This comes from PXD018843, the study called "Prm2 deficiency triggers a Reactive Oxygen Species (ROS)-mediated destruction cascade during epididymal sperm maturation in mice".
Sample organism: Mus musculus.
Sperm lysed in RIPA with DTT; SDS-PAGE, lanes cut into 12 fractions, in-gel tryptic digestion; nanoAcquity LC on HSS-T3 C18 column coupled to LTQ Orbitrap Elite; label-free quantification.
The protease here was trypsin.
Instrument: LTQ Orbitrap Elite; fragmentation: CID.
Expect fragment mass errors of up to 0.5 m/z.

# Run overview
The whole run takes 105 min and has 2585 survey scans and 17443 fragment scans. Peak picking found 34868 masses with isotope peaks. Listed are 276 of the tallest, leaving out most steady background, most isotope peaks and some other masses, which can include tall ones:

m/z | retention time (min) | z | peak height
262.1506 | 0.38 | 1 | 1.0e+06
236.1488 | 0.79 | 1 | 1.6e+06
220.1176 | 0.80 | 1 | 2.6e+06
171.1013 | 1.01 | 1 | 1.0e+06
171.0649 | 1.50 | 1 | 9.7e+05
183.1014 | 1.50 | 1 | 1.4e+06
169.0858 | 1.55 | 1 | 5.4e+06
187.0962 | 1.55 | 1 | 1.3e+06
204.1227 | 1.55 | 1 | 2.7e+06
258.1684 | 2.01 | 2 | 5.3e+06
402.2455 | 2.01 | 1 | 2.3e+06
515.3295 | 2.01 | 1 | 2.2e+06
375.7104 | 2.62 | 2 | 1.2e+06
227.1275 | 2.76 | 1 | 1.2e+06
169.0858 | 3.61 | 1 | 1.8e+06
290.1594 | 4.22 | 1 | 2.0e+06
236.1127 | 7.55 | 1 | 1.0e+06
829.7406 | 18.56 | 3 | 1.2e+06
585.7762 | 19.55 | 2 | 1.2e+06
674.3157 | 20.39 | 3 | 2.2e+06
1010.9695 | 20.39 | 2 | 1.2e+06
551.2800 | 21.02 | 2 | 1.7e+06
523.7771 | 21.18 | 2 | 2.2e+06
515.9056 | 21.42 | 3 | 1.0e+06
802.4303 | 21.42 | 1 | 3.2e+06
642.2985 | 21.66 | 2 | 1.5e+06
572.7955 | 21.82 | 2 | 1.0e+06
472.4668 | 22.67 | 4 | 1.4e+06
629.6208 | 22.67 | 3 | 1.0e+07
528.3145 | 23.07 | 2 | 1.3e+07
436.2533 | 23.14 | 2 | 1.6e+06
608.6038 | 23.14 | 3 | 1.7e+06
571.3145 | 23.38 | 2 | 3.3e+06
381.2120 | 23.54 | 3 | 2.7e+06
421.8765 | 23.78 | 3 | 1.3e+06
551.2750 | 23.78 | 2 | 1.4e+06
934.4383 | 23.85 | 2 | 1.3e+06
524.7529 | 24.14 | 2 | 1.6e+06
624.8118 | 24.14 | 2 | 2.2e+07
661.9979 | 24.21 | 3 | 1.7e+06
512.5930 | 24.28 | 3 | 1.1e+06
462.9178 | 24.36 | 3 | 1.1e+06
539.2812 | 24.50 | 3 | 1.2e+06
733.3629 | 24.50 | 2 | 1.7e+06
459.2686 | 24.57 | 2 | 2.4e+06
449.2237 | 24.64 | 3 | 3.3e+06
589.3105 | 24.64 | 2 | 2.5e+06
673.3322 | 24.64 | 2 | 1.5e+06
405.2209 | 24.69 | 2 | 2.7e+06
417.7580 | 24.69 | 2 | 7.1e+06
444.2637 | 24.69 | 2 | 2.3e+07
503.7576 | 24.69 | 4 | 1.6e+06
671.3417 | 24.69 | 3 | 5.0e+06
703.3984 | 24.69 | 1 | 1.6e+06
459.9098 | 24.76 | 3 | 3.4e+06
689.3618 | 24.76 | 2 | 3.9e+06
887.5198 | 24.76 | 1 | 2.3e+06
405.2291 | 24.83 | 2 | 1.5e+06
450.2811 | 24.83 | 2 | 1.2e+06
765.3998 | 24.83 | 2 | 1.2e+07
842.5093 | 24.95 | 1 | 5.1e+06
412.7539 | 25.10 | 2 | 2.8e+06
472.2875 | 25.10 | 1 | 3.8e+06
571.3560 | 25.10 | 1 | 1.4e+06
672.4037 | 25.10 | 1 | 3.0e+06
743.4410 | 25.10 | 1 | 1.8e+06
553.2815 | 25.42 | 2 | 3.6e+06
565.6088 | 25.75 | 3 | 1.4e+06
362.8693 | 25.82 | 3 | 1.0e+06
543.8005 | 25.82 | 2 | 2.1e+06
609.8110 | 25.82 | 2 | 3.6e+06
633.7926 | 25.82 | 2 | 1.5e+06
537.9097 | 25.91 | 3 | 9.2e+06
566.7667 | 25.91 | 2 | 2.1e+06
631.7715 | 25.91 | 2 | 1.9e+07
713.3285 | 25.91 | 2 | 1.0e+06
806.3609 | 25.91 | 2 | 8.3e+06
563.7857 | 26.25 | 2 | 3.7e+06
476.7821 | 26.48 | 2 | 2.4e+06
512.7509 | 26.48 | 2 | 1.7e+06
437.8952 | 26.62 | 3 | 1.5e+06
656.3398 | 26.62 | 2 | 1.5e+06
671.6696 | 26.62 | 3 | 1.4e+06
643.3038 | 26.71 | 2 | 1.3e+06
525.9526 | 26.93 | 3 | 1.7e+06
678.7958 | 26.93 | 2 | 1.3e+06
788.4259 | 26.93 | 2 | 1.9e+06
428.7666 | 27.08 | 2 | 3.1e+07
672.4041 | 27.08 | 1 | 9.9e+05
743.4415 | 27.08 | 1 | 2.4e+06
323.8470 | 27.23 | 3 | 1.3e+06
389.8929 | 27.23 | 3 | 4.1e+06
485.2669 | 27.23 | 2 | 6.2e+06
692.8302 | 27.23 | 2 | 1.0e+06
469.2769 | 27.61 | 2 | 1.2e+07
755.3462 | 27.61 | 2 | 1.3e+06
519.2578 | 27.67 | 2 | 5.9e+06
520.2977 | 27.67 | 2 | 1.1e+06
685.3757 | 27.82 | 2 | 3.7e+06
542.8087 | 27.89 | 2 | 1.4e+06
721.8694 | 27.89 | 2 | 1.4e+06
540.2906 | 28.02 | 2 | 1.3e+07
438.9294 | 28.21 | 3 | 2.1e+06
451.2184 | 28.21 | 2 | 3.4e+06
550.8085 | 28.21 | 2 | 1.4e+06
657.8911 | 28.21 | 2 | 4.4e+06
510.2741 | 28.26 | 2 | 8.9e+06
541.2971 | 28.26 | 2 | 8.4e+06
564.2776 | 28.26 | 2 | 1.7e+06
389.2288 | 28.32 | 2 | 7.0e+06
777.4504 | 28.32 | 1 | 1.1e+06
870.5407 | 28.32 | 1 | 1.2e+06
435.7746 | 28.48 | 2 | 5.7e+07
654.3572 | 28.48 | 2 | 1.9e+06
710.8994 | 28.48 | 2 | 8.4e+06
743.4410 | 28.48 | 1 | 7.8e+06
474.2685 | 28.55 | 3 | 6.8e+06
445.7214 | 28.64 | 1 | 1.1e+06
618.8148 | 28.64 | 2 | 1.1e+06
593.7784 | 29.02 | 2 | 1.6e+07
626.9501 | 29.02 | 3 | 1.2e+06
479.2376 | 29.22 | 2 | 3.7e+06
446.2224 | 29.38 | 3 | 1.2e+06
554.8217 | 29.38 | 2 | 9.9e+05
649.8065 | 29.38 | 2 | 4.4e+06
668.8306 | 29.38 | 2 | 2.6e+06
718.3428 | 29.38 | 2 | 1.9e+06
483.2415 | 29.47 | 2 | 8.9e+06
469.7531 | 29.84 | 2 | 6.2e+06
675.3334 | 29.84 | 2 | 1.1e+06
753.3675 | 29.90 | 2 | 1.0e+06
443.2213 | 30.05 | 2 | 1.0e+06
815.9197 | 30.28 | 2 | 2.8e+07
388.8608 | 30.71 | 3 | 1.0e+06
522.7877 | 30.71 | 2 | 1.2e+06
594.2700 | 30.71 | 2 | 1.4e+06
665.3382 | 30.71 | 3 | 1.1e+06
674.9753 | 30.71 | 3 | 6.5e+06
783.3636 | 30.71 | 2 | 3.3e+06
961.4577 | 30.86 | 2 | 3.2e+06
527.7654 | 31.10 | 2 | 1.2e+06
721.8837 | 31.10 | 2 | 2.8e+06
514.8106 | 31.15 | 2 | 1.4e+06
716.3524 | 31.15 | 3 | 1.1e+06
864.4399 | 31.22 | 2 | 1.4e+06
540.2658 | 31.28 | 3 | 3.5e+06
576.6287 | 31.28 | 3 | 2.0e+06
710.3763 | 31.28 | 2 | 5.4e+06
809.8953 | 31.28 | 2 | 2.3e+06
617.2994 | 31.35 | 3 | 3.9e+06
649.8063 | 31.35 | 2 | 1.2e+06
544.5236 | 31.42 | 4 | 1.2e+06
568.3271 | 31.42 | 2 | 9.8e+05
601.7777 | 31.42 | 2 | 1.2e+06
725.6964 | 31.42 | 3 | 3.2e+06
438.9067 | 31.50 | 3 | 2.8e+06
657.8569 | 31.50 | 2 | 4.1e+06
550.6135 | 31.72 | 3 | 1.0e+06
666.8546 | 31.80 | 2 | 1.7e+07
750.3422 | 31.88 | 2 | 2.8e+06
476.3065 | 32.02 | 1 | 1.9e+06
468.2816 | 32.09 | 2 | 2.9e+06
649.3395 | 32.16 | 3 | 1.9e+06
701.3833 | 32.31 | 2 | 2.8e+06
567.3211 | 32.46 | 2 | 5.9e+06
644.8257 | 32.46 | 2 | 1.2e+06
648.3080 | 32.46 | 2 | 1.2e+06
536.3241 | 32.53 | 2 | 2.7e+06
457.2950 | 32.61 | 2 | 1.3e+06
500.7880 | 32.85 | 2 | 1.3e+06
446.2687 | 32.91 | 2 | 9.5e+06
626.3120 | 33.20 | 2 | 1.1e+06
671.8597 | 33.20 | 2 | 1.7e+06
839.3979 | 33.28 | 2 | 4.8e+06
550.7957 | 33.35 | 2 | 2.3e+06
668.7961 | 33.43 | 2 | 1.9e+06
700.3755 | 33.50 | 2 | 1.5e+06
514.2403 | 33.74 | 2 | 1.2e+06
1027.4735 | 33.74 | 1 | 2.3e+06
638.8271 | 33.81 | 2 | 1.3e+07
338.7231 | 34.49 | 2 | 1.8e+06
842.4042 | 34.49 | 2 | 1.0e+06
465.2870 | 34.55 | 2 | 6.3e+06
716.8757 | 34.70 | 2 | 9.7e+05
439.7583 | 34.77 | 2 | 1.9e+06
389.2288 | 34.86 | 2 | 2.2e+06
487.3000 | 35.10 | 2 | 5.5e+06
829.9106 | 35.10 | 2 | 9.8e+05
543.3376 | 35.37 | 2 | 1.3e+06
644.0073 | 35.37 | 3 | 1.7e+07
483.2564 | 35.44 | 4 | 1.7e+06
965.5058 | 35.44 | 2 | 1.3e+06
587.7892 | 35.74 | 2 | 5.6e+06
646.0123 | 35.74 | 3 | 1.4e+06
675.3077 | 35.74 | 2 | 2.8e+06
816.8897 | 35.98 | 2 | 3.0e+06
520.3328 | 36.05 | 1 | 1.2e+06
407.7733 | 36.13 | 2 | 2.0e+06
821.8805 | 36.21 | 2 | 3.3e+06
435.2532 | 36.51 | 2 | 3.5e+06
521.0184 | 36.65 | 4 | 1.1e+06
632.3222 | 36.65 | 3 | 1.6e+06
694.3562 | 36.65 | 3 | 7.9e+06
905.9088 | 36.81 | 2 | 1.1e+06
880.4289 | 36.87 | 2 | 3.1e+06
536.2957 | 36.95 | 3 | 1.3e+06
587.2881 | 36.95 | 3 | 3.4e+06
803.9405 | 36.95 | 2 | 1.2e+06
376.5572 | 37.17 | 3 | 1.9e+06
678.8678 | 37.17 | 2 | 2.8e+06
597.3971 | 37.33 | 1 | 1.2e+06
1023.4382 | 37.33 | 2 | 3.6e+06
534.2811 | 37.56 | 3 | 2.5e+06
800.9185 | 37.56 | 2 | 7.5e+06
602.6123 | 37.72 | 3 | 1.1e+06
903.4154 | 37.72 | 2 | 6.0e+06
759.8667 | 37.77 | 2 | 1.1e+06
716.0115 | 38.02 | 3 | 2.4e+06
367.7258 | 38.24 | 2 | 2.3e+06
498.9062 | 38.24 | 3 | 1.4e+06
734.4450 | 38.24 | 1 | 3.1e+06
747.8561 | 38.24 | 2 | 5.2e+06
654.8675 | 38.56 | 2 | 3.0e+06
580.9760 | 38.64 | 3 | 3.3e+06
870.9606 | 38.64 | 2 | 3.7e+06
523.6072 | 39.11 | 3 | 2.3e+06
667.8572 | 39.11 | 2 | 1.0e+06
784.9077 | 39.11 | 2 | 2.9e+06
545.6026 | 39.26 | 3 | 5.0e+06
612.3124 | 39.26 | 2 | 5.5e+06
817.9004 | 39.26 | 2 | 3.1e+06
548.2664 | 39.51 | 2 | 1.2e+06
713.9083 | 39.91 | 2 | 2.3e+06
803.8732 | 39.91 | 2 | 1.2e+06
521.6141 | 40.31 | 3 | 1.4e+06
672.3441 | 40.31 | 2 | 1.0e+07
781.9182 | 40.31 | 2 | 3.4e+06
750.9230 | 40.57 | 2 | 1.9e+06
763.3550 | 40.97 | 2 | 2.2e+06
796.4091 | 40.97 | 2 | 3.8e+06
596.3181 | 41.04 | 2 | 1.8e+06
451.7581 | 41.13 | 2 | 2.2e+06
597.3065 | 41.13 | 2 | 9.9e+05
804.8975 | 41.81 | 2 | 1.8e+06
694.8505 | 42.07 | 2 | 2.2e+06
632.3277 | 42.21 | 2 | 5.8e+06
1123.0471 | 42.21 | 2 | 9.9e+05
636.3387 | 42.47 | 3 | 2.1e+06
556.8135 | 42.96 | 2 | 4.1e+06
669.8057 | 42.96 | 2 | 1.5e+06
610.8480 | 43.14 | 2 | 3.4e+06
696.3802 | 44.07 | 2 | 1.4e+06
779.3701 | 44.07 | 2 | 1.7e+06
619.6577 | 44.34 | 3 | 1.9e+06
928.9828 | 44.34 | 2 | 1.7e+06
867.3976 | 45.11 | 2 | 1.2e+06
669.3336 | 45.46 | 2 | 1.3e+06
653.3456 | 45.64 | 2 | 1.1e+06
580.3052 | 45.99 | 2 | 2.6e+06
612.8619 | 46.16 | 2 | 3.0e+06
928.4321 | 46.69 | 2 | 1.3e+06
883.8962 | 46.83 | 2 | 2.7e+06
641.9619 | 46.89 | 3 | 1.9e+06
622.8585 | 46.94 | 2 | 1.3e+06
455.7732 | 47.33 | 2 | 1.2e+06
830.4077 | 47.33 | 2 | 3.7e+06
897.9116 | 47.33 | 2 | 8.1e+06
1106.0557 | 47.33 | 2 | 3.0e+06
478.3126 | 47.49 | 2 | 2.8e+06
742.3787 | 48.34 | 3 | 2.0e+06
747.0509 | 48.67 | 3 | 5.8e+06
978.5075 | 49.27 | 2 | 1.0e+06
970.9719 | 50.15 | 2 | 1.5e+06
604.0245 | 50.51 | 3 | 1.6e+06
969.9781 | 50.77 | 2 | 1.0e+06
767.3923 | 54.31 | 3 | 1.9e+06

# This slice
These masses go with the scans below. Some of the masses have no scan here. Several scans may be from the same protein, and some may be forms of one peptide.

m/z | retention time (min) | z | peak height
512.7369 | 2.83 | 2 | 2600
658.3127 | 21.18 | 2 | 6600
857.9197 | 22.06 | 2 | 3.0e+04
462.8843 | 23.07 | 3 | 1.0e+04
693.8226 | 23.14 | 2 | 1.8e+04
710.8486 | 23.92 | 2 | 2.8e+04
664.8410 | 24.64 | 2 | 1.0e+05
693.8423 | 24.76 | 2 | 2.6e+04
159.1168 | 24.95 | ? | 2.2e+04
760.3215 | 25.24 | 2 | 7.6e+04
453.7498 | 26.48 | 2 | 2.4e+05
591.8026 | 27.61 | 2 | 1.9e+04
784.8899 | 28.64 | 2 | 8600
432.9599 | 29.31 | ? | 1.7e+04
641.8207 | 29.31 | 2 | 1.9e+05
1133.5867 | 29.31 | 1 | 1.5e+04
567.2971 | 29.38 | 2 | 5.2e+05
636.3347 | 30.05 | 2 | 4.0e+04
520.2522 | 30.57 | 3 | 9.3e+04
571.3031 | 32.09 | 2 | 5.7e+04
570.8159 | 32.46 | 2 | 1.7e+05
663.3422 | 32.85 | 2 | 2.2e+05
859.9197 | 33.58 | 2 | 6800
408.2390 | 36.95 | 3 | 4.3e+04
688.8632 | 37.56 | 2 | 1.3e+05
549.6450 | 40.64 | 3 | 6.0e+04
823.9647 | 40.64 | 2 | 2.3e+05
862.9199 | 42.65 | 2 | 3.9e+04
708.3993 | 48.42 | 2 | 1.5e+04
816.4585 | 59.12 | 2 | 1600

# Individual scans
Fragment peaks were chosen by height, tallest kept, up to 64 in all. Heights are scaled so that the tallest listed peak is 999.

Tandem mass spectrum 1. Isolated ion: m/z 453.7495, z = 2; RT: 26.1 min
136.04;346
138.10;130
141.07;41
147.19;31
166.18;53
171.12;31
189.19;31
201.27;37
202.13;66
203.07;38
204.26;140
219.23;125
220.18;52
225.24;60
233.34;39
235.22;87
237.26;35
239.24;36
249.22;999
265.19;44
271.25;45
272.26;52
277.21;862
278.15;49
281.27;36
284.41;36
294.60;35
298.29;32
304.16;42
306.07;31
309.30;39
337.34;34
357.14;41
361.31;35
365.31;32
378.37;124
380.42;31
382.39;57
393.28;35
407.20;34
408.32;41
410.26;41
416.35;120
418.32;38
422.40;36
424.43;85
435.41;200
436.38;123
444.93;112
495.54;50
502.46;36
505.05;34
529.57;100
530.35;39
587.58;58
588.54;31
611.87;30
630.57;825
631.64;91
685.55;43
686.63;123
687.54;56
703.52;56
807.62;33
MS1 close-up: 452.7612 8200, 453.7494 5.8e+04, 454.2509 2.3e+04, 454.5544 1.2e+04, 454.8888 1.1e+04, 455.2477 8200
What it could be:
1. IYTLPDGK	probable, 95%
Assigned peaks:
mz,ion
136.04,Y immonium
147.19,y1
204.26,y2
249.22,a2
277.21,b2
378.37,b3
416.35,y4
444.93,precursor-H2O 2+
529.57,y5
630.57,y6
631.64,y6 isotope
685.55,b6-H2O
703.52,b6

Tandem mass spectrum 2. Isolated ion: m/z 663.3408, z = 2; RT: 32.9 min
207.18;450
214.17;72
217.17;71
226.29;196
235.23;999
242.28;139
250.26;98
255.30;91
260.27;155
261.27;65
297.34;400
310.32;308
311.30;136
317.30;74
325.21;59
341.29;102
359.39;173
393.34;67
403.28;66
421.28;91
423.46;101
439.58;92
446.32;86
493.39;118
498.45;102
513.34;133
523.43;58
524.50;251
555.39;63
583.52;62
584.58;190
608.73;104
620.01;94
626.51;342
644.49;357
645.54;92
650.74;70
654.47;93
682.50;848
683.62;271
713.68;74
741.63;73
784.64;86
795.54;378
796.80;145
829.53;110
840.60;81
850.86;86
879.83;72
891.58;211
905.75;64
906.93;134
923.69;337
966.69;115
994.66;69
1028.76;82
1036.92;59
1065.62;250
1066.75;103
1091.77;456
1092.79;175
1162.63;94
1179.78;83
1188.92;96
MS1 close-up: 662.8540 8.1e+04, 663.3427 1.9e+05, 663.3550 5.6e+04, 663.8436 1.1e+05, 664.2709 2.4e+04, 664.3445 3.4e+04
What it could be:
1. M(+15.99)SPAQLGTTIYK	confident, 99%
Assigned peaks:
mz,ion
207.18,a2
217.17,b2-H2O
235.23,b2
310.32,y2
403.28,b4
423.46,y3
513.34,b5-H2O
524.50,y4
626.51,b6-H2O
644.49,b6
645.54,b6 isotope
654.47,precursor-H2O 2+
682.50,y6
683.62,y6 isotope
795.54,y7
905.75,y8-H2O
923.69,y8
994.66,y9
1091.77,y10
1092.79,y10 isotope
1162.63,b11-NH3
1179.78,b11

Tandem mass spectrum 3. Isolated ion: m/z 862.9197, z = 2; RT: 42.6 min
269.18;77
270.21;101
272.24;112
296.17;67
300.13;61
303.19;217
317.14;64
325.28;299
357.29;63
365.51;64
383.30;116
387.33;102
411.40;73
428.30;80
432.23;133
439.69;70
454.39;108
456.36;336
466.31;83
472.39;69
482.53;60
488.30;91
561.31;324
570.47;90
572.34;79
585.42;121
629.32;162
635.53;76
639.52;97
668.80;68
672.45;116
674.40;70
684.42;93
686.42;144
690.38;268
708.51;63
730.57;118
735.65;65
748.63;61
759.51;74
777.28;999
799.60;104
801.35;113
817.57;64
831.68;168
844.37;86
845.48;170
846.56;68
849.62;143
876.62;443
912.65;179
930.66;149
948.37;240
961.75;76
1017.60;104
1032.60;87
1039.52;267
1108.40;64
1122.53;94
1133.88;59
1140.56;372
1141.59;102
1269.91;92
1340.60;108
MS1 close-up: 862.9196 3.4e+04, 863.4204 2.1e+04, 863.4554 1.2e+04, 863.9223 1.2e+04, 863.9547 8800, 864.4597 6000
What it could be:
1. ALSLAETYVSEEEQR	confident, 99%
Assigned peaks:
mz,ion
272.24,b3
303.19,y2
357.29,a4
428.30,a5
432.23,y3
456.36,b5
561.31,y4
585.42,b6
635.53,y10 2+
686.42,b7
690.38,y5
759.51,y6-H2O
777.28,y6
849.62,b8
876.62,y7
1017.60,b10-H2O
1039.52,y8
1122.53,y9-H2O
1140.56,y9
1141.59,y9 isotope
1340.60,y11

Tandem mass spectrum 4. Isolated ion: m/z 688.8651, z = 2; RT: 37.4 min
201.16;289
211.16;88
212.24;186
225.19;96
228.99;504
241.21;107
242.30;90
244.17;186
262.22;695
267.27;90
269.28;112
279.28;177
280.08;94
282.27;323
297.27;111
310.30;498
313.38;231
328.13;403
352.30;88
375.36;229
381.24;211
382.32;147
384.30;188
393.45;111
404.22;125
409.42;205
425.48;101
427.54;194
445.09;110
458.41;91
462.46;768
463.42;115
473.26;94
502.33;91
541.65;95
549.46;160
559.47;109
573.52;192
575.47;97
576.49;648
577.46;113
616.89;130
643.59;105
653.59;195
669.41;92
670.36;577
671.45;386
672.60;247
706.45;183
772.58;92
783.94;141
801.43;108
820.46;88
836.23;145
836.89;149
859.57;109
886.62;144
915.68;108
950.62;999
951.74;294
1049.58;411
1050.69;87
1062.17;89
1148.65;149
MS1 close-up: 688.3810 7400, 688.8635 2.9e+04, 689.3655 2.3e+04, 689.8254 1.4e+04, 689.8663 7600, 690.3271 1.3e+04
What it could be:
1. EVVVNM(+15.99)LNSLSR	confident, 99%
Assigned peaks:
mz,ion
201.16,a2
211.16,b2-H2O
228.99,b2
244.17,y2-H2O
262.22,y2
310.30,b3-H2O
328.13,b3
375.36,y3
409.42,b4-H2O
427.54,b4
462.46,y4
463.42,y4 isotope
559.47,y5-NH3
576.49,y5
577.46,y5 isotope
670.36,b6-H2O
801.43,b7
915.68,b8
950.62,y8
951.74,y8 isotope
1049.58,y9
1050.69,y9 isotope
1148.65,y10

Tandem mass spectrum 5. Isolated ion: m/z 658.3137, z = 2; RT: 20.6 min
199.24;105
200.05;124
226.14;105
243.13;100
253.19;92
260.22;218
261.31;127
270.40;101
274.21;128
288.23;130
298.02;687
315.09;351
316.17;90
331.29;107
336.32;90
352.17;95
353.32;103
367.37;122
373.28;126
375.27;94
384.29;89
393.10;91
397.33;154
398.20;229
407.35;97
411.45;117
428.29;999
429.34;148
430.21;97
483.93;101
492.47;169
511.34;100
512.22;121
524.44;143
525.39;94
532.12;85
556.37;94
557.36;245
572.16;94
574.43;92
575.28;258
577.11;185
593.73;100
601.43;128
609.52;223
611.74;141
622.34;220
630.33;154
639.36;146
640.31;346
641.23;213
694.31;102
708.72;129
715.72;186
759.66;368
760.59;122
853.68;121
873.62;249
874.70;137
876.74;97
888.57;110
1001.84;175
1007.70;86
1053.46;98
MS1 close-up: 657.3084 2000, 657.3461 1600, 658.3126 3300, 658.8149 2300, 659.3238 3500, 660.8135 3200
What it could be:
1. WQQNPSM(+15.99)PGVR	confident, 99%
Assigned peaks:
mz,ion
274.21,y2
315.09,b2
331.29,y3
428.29,y4
429.34,y4 isotope
557.36,b4
575.28,y5
759.66,y7
760.59,y7 isotope
873.62,y8
874.70,y8 isotope
888.57,b7

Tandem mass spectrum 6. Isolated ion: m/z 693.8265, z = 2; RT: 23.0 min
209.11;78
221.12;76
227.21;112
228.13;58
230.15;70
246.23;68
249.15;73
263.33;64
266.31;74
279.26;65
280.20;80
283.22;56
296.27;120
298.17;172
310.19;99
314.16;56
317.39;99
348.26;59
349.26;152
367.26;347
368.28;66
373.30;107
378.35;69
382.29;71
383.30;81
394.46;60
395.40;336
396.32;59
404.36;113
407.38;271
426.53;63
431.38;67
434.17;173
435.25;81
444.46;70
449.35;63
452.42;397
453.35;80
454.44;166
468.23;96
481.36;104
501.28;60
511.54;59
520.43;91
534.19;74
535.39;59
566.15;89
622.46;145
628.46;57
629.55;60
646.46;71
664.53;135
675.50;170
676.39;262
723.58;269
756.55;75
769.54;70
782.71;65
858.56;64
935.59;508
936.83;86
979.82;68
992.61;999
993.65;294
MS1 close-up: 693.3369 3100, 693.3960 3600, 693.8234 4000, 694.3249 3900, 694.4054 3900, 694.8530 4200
What it could be:
1. N(+0.98)AAHGPDTFASAAR	probable, 85%
Assigned peaks:
mz,ion
246.23,y2
317.39,y3
367.26,a4
378.35,b4-NH3
383.30,b8 2+
395.40,b4
396.32,b4 isotope
404.36,y4
452.42,b5
453.35,b5 isotope
622.46,y6
646.46,b7-H2O
664.53,b7
723.58,y7
935.59,y9
992.61,y10
993.65,y10 isotope

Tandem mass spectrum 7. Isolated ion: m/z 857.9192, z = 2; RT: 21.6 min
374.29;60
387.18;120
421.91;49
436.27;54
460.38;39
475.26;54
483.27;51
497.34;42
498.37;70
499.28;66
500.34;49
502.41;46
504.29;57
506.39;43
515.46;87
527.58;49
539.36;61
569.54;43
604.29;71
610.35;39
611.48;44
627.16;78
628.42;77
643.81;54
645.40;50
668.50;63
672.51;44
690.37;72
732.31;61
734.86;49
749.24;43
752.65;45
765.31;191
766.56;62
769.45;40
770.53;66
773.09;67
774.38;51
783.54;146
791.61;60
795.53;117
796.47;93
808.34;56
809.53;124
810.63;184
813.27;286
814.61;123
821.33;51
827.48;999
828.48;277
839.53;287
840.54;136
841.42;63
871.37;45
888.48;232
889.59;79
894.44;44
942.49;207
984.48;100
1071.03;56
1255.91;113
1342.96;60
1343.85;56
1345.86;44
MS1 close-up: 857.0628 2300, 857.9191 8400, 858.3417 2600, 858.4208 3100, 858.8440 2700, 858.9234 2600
What it could be:
1. TPSSSGQQDPSQQIVR	confident, 99%
Assigned peaks:
mz,ion
387.18,y3
460.38,b5
497.34,y4-H2O
498.37,y4-NH3
515.46,y4
627.16,b7-H2O
645.40,b7
809.53,y7-H2O
827.48,y7
828.48,y7 isotope
871.37,b9-NH3
888.48,b9
889.59,b9 isotope
942.49,y8
1255.91,y11

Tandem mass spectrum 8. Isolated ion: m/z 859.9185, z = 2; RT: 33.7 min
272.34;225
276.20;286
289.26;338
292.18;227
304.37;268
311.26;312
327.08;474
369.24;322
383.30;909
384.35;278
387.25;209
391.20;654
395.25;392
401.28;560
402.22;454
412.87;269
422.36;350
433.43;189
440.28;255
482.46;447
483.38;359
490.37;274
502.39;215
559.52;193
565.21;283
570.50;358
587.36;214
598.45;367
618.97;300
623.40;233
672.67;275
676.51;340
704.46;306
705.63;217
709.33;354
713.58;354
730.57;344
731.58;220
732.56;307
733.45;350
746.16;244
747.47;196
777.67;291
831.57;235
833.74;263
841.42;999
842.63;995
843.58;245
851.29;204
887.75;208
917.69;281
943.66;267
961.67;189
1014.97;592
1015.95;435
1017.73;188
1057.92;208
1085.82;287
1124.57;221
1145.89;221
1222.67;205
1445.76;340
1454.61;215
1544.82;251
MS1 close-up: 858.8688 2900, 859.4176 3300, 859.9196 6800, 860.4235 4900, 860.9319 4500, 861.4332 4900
What it could be:
1. WPVSYAATHSQVSER with an M+1 precursor	probable, 85%
2. PSSDSADSPKSSLRER	unlikely, 5%
Assigned peaks (first sequence):
mz,ion
304.37,y2
383.30,b3
384.35,b3 isotope
391.20,y3
490.37,y4
676.51,a6
704.46,b6
747.47,a7
943.66,y8
1085.82,y10

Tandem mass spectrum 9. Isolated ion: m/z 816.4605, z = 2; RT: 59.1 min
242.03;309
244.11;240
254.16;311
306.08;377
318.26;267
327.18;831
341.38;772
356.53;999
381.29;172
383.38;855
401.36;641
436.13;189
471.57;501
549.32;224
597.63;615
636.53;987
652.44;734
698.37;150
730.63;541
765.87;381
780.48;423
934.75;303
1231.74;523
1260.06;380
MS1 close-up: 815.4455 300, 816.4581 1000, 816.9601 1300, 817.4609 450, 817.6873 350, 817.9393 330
What it could be:
1. LLELQTFGTNNLLR	probable, 90%
Assigned peaks:
mz,ion
356.53,b3
383.38,y3-H2O
401.36,y3
597.63,b5
698.37,b6
730.63,y6
934.75,y8
1231.74,b11

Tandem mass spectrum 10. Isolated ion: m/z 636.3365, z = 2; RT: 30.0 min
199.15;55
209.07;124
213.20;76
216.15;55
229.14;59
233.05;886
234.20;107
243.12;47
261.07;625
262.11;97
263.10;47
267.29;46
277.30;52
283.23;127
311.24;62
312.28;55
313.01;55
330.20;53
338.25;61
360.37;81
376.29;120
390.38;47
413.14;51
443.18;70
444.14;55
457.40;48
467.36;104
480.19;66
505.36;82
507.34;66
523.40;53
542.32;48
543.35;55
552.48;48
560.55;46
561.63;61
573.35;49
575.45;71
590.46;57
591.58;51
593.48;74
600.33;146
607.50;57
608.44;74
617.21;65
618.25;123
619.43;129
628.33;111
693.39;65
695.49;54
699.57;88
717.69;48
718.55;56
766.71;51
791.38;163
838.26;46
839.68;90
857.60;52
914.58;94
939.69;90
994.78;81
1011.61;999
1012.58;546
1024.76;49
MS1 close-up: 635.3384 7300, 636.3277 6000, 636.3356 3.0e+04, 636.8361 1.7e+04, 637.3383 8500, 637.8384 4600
What it could be:
1. YPPGGTPLEVNK	probable, 95%
Assigned peaks:
mz,ion
233.05,a2
261.07,b2 or y2
330.20,a3
360.37,y3
573.35,b6
699.57,y6
839.68,y8-H2O
857.60,y8
914.58,y9
1011.61,y10
1012.58,y10 isotope

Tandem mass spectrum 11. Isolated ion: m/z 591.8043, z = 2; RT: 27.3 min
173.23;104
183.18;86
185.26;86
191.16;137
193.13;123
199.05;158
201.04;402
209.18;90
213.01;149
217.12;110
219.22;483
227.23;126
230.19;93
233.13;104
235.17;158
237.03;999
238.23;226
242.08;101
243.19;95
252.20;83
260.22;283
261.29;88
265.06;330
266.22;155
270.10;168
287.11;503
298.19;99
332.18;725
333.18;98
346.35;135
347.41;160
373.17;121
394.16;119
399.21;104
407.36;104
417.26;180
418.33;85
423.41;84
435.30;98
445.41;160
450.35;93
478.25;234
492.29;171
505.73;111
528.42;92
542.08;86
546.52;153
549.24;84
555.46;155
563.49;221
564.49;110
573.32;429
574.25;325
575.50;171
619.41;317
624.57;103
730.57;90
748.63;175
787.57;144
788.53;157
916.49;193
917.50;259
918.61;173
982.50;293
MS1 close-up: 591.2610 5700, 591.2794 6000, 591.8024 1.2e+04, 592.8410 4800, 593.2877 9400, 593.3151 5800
What it could be:
1. LSSFENGTSLK	confident, 99%
Assigned peaks:
mz,ion
173.23,a2
183.18,b2-H2O
201.04,b2
260.22,y2 or a3
270.10,b3-H2O
347.41,y3
407.36,a4
417.26,b4-H2O
435.30,b4
619.41,y6
982.50,y9

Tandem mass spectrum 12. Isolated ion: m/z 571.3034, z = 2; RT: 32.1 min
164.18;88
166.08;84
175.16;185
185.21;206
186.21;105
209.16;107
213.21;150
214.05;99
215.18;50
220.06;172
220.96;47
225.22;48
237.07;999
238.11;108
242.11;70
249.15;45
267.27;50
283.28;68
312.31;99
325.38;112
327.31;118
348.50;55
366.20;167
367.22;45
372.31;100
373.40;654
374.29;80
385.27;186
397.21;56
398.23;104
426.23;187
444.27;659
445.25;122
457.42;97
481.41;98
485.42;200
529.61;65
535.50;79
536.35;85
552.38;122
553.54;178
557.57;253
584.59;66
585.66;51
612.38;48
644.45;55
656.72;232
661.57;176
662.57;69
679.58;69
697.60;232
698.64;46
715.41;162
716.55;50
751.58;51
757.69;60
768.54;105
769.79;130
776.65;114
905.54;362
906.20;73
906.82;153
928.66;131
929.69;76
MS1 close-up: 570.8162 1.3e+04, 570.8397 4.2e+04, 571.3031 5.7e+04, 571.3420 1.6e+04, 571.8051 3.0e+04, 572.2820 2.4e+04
What it could be:
1. VHEDYLPIR	confident, 99%
Assigned peaks:
mz,ion
175.16,y1
209.16,a2
237.07,b2
366.20,b3
385.27,y3
444.27,y7-H2O 2+
661.57,y5
662.57,y5 isotope
905.54,y7

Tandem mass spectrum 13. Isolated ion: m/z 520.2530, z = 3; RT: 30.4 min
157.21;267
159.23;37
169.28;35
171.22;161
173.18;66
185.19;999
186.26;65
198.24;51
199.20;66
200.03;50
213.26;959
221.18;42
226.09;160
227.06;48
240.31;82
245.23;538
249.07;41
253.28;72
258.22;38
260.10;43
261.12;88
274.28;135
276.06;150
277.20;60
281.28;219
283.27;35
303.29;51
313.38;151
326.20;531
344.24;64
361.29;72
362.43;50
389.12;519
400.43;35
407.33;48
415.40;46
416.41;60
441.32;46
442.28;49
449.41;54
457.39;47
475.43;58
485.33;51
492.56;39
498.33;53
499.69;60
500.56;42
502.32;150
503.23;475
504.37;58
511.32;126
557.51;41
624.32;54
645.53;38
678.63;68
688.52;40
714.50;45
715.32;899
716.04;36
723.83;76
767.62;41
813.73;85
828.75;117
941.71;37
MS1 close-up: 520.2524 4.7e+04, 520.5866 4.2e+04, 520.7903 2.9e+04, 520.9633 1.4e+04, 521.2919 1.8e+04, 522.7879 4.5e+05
What it could be:
1. (-17.03)-QVTGEM(+15.99)TPPLHGHR	possible, 40%
Assigned peaks:
mz,ion
185.19,y3 2+ or b4 2+
407.33,y7 2+
498.33,b5
715.32,y13-H2O 2+

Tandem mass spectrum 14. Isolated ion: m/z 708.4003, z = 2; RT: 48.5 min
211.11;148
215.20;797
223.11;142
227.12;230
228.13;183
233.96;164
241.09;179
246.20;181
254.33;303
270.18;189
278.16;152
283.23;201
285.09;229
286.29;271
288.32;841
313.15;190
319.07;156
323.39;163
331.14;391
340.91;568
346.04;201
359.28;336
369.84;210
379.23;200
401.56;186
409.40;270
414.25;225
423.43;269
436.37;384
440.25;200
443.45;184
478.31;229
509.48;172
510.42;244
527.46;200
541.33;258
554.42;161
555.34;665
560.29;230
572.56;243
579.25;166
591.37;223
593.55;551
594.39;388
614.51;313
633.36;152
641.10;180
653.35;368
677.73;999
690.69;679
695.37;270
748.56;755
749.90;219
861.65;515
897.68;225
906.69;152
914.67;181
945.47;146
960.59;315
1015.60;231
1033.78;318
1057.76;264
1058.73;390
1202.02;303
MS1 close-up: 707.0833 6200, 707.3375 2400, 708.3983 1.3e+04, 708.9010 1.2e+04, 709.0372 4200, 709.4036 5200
What it could be:
1. ITSGPVIAM(+15.99)EILR	confident, 99%
Assigned peaks:
mz,ion
215.20,b2
288.32,y2
359.28,b4
401.56,y3
555.34,b6
677.73,y5
748.56,y6
861.65,y7
960.59,y8
1015.60,b10
1057.76,y9
1202.02,y11

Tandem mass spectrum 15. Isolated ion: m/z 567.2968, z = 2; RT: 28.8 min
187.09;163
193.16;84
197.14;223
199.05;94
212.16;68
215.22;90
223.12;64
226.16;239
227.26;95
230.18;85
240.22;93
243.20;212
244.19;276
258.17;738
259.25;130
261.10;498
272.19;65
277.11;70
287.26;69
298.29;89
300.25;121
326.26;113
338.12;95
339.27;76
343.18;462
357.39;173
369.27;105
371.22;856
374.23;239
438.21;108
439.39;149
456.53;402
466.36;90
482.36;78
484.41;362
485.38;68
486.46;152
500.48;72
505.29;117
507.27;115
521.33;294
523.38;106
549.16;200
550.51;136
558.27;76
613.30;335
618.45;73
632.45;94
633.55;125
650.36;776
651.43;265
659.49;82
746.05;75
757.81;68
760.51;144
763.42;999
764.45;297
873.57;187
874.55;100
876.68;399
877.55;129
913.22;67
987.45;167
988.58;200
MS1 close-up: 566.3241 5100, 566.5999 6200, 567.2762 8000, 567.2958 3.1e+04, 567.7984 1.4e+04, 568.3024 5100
What it could be:
1. AGEIIEM(+15.99)INK	confident, 99%
Assigned peaks:
mz,ion
230.18,a3
240.22,b3-H2O
243.20,y2-H2O
244.19,y2-NH3
258.17,b3
261.10,y2
343.18,a4
371.22,b4
374.23,y3
466.36,b5-H2O
484.41,b5
485.38,b5 isotope
521.33,y4
558.27,precursor-H2O 2+
613.30,b6
650.36,y5
651.43,y5 isotope
760.51,b7
763.42,y6
764.45,y6 isotope
873.57,b8
874.55,b8 isotope
876.68,y7
877.55,y7 isotope
987.45,b9
988.58,y8-NH3

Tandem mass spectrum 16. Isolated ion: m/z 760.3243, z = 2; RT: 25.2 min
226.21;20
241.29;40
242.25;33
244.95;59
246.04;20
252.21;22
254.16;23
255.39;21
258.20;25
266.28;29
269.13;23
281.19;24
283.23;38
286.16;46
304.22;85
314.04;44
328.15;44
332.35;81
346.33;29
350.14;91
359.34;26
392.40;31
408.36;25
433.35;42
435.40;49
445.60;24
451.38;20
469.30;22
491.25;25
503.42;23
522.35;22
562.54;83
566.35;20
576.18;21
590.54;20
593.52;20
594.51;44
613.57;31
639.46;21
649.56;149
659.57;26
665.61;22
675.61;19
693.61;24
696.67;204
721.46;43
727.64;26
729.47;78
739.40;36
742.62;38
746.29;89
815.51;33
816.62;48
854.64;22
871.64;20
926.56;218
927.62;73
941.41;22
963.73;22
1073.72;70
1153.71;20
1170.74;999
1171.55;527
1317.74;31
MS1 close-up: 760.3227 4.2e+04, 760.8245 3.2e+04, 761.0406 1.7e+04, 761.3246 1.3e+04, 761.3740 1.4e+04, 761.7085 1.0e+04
What it could be:
1. TTM(+15.99)PFYNSEEER	confident, 99%
Assigned peaks:
mz,ion
304.22,y2
332.35,b3-H2O
350.14,b3
433.35,y3
562.54,y4
566.35,a5
594.51,b5
649.56,y5
659.57,y10 2+
739.40,b6-H2O
854.64,b7-NH3
871.64,b7
926.56,y7
927.62,y7 isotope
1073.72,y8
1153.71,y9-NH3
1170.74,y9
1171.55,y9 isotope

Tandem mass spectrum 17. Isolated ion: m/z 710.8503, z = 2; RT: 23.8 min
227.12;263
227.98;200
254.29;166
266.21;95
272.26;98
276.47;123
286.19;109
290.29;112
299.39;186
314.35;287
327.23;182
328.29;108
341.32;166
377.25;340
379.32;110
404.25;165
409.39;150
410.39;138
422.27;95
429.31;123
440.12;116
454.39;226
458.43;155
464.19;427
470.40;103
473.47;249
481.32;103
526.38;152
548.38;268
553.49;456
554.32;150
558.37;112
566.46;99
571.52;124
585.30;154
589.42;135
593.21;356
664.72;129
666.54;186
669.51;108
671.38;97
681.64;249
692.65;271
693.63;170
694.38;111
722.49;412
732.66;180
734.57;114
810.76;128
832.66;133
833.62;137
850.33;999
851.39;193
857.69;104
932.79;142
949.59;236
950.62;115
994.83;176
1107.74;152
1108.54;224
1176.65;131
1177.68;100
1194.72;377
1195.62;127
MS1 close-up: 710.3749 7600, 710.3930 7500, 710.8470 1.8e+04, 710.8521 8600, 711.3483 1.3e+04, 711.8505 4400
What it could be:
1. LLSGTVQEESSDR	confident, 99%
Assigned peaks:
mz,ion
227.12,b2
272.26,y2-H2O
286.19,a3
290.29,y2
314.35,b3
377.25,y3
454.39,b5-H2O
464.19,y4
553.49,b6-H2O
554.32,b6-H2O isotope
571.52,b6
593.21,y5
722.49,y6
850.33,y7
851.39,y7 isotope
949.59,y8
950.62,y8 isotope
1107.74,y10
1194.72,y11
1195.62,y11 isotope

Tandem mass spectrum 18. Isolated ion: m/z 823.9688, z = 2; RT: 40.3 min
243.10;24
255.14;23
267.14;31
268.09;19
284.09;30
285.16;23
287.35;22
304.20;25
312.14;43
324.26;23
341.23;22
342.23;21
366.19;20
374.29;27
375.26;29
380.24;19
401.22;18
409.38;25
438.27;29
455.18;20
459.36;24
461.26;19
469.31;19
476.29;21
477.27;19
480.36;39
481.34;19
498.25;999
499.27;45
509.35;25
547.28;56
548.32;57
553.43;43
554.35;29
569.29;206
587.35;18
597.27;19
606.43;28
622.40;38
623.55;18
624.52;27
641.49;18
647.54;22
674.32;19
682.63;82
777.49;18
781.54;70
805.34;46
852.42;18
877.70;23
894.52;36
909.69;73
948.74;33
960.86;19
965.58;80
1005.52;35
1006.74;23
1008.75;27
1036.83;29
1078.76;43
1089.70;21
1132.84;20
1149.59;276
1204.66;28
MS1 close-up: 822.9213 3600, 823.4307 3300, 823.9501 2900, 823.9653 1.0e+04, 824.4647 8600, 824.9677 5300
What it could be:
1. LAPANTAVQVIAPPER	confident, 99%
Assigned peaks:
mz,ion
304.20,y2
401.22,y3
480.36,y4-H2O
498.25,y4
499.27,y4 isotope
569.29,y5
622.40,b7-NH3
623.55,b7-NH3 isotope
682.63,y6
781.54,y7
909.69,y8
965.58,b10
1008.75,y9
1078.76,b11
1149.59,b12

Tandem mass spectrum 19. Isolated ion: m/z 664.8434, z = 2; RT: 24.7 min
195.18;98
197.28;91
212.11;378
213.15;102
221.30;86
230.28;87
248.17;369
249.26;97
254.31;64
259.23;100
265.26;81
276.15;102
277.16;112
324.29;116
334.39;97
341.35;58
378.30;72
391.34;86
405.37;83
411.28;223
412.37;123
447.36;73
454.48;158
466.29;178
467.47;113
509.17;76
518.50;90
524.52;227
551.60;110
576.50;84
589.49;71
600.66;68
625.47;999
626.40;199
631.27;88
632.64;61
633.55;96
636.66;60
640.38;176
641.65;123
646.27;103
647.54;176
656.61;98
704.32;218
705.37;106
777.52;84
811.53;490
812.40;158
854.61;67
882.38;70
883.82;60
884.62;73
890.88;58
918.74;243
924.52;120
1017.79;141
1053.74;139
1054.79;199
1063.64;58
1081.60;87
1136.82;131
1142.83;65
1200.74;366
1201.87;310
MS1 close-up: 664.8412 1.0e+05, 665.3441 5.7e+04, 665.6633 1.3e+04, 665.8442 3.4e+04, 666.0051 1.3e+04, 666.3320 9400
What it could be:
1. KM(+15.99)ELADTLYTK	confident, 99%
Assigned peaks:
mz,ion
230.28,y2-H2O
248.17,y2 or a2
259.23,b2-NH3
276.15,b2
405.37,b3
411.28,y3
518.50,b4
524.52,y4
589.49,b5
625.47,y5
626.40,y5 isotope
704.32,b6
705.37,b6 isotope
811.53,y7
812.40,y7 isotope
918.74,b8
924.52,y8
1053.74,y9
1063.64,b9-H2O
1081.60,b9
1200.74,y10
1201.87,y10 isotope

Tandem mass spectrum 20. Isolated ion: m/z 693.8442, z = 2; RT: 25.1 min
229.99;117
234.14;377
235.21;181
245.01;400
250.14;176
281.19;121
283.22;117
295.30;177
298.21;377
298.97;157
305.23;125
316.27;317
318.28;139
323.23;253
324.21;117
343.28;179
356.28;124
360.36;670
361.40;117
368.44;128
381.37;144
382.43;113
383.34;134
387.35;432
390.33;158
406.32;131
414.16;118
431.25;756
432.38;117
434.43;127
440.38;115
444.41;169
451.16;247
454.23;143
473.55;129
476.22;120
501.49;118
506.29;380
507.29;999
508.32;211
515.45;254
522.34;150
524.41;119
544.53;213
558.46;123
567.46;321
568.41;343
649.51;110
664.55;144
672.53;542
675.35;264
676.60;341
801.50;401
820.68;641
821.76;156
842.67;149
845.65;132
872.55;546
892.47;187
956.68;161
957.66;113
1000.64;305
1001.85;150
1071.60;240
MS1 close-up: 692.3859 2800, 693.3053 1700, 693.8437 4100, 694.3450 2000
What it could be:
1. M(+15.99)PAAQAEQLAANR	confident, 99%
Assigned peaks:
mz,ion
298.21,b3-H2O
316.27,b3
343.28,y3-NH3
360.36,y3
361.40,y3 isotope
387.35,b4
431.25,y4
432.38,y4 isotope
515.45,b5
544.53,y5
568.41,b6-H2O
672.53,y6
801.50,y7
872.55,y8
956.68,b9
957.66,b9 isotope
1000.64,y9
1071.60,y10

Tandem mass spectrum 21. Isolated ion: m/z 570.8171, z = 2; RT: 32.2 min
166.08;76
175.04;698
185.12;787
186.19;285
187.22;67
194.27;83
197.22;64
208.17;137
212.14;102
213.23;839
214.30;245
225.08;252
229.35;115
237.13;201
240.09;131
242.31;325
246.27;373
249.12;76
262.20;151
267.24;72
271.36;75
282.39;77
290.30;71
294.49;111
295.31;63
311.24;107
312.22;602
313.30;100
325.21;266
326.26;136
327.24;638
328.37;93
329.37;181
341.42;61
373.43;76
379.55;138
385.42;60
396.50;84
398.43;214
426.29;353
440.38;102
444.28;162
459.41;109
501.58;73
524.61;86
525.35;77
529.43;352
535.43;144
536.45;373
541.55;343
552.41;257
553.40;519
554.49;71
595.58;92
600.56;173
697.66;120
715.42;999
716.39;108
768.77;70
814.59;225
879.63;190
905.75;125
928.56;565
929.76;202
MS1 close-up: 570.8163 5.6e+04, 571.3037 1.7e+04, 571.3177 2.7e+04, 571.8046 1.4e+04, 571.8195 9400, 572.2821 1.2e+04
What it could be:
1. LVNVDAPGIDK	confident, 99%
Assigned peaks:
mz,ion
185.12,a2
213.23,b2
262.20,y2
327.24,b3
398.43,a4
426.29,b4
529.43,y5
600.56,y6
715.42,y7
716.39,y7 isotope
814.59,y8
879.63,b9
928.56,y9
929.76,y9 isotope

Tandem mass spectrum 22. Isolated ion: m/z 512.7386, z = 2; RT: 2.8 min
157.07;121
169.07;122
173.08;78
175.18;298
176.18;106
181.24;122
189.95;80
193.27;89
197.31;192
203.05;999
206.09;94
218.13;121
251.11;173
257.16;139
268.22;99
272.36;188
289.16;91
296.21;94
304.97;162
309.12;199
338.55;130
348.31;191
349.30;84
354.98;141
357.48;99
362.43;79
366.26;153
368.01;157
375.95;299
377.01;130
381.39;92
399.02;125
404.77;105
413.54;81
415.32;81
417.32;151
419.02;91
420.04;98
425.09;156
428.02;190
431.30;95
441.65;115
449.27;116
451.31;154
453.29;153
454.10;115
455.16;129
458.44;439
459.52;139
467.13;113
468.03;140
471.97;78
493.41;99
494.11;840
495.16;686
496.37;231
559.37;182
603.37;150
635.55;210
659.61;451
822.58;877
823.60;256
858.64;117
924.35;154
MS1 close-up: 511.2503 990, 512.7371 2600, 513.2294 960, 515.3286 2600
What it could be:
1. TTYSNPADR	possible, 60%
Assigned peaks:
mz,ion
175.18,y1 or a2
203.05,b2
348.31,b3-H2O
366.26,b3
453.29,b4
458.44,y4
459.52,y4 isotope
659.61,y6
822.58,y7
823.60,y7 isotope

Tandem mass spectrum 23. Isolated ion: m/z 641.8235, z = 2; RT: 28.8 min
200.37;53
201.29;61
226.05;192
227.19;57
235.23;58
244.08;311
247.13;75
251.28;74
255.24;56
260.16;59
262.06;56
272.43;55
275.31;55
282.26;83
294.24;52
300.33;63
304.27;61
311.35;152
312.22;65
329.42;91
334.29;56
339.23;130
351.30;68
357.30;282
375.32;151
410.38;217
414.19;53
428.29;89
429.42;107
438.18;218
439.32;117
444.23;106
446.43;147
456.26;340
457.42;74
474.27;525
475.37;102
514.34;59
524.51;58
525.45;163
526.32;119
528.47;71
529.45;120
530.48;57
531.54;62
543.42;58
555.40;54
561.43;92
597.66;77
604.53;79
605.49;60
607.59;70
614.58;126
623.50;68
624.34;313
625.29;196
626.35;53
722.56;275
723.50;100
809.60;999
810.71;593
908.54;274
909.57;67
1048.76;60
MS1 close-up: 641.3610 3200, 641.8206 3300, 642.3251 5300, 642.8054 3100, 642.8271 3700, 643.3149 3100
What it could be:
1. SSSLVSPYM(+15.99)APK	confident, 99%
Assigned peaks:
mz,ion
244.08,y2 or b3-H2O
262.06,b3
357.30,b4-H2O
375.32,b4
444.23,y4-H2O
446.43,a5
456.26,b5-H2O
457.42,b5-H2O isotope
474.27,b5
475.37,b5 isotope
543.42,b6-H2O
561.43,b6
722.56,y6
723.50,y6 isotope
809.60,y7
810.71,y7 isotope
908.54,y8
909.57,y8 isotope

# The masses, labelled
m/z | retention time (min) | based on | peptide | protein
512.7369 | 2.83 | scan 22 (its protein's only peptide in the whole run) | TTYSNPADR (uncertain) | Adam5, if the peptide is right (rests on one peptide)
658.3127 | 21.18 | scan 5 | WQQNPSM(+15.99)PGVR | Satl1
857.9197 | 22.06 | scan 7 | TPSSSGQQDPSQQIVR | Satl1
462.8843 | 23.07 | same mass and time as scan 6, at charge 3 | N(+0.98)AAHGPDTFASAAR | Nme7
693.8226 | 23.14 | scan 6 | N(+0.98)AAHGPDTFASAAR | Nme7
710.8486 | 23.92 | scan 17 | LLSGTVQEESSDR | Ddi1
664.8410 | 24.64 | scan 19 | KM(+15.99)ELADTLYTK | Zmynd12
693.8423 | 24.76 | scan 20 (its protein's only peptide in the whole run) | M(+15.99)PAAQAEQLAANR | Otud6a (rests on one peptide)
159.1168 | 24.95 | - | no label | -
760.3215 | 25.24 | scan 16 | TTM(+15.99)PFYNSEEER | Zmynd12
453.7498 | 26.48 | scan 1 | IYTLPDGK | Actrt3
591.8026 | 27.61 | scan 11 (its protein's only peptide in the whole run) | LSSFENGTSLK | Spata4 (rests on one peptide)
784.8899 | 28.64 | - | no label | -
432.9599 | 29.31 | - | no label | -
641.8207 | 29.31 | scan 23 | SSSLVSPYM(+15.99)APK | Nme7
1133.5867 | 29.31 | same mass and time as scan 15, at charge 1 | AGEIIEM(+15.99)INK | Nme7
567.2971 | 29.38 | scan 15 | AGEIIEM(+15.99)INK | Nme7
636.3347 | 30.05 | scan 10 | YPPGGTPLEVNK | Misfa
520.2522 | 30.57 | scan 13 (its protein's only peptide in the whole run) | (-17.03)-QVTGEM(+15.99)TPPLHGHR (only a guess) | Robo3, if the peptide is right (rests on one peptide)
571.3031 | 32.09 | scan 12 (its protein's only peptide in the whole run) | VHEDYLPIR | Spmap2l (rests on one peptide)
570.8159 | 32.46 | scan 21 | LVNVDAPGIDK | Actrt3
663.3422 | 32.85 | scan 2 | M(+15.99)SPAQLGTTIYK | Suclg1
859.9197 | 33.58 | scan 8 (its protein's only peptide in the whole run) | WPVSYAATHSQVSER with an M+1 precursor | Spmap2l (rests on one peptide)
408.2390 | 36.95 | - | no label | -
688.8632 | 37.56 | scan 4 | EVVVNM(+15.99)LNSLSR | SPMIP6
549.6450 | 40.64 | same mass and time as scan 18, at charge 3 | LAPANTAVQVIAPPER | Actrt3
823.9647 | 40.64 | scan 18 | LAPANTAVQVIAPPER | Actrt3
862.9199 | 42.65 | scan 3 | ALSLAETYVSEEEQR | Zmynd12
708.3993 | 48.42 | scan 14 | ITSGPVIAM(+15.99)EILR | Nme7
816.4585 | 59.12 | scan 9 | LLELQTFGTNNLLR | Letm2

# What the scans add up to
- Scans 1, 18 and 21: 3 peptides of Actin-related protein T3 (Actrt3, Q8BXF8). These scans cover residues 233-240, 260-270 and 314-329 of its 369 residues.
- Scans 3, 16 and 19: 3 peptides of Zinc finger, MYND domain containing 12 (Zmynd12, A2BGJ5). These scans cover residues 62-73, 229-239 and 333-347 of its 363 residues.
- Scans 5 and 7: 2 peptides of Spermidine/spermine N(1)-acetyltransferase-like protein 1 (Satl1, Q9D5N8). These scans cover residues 259-274 and 433-443 of its 744 residues.
- Scans 6, 14, 15 and 23: 4 peptides of Nucleoside diphosphate kinase homolog 7 (Nme7, Q9QXL8). These scans cover residues 9-20, 125-134, 172-184 and 222-235 of its 395 residues.
- Scans 8 and 12: 2 peptides of Sperm microtubule associated protein 2-like (Spmap2l, Q9DA15). These scans cover residues 386-394 and 398-412 of its 459 residues.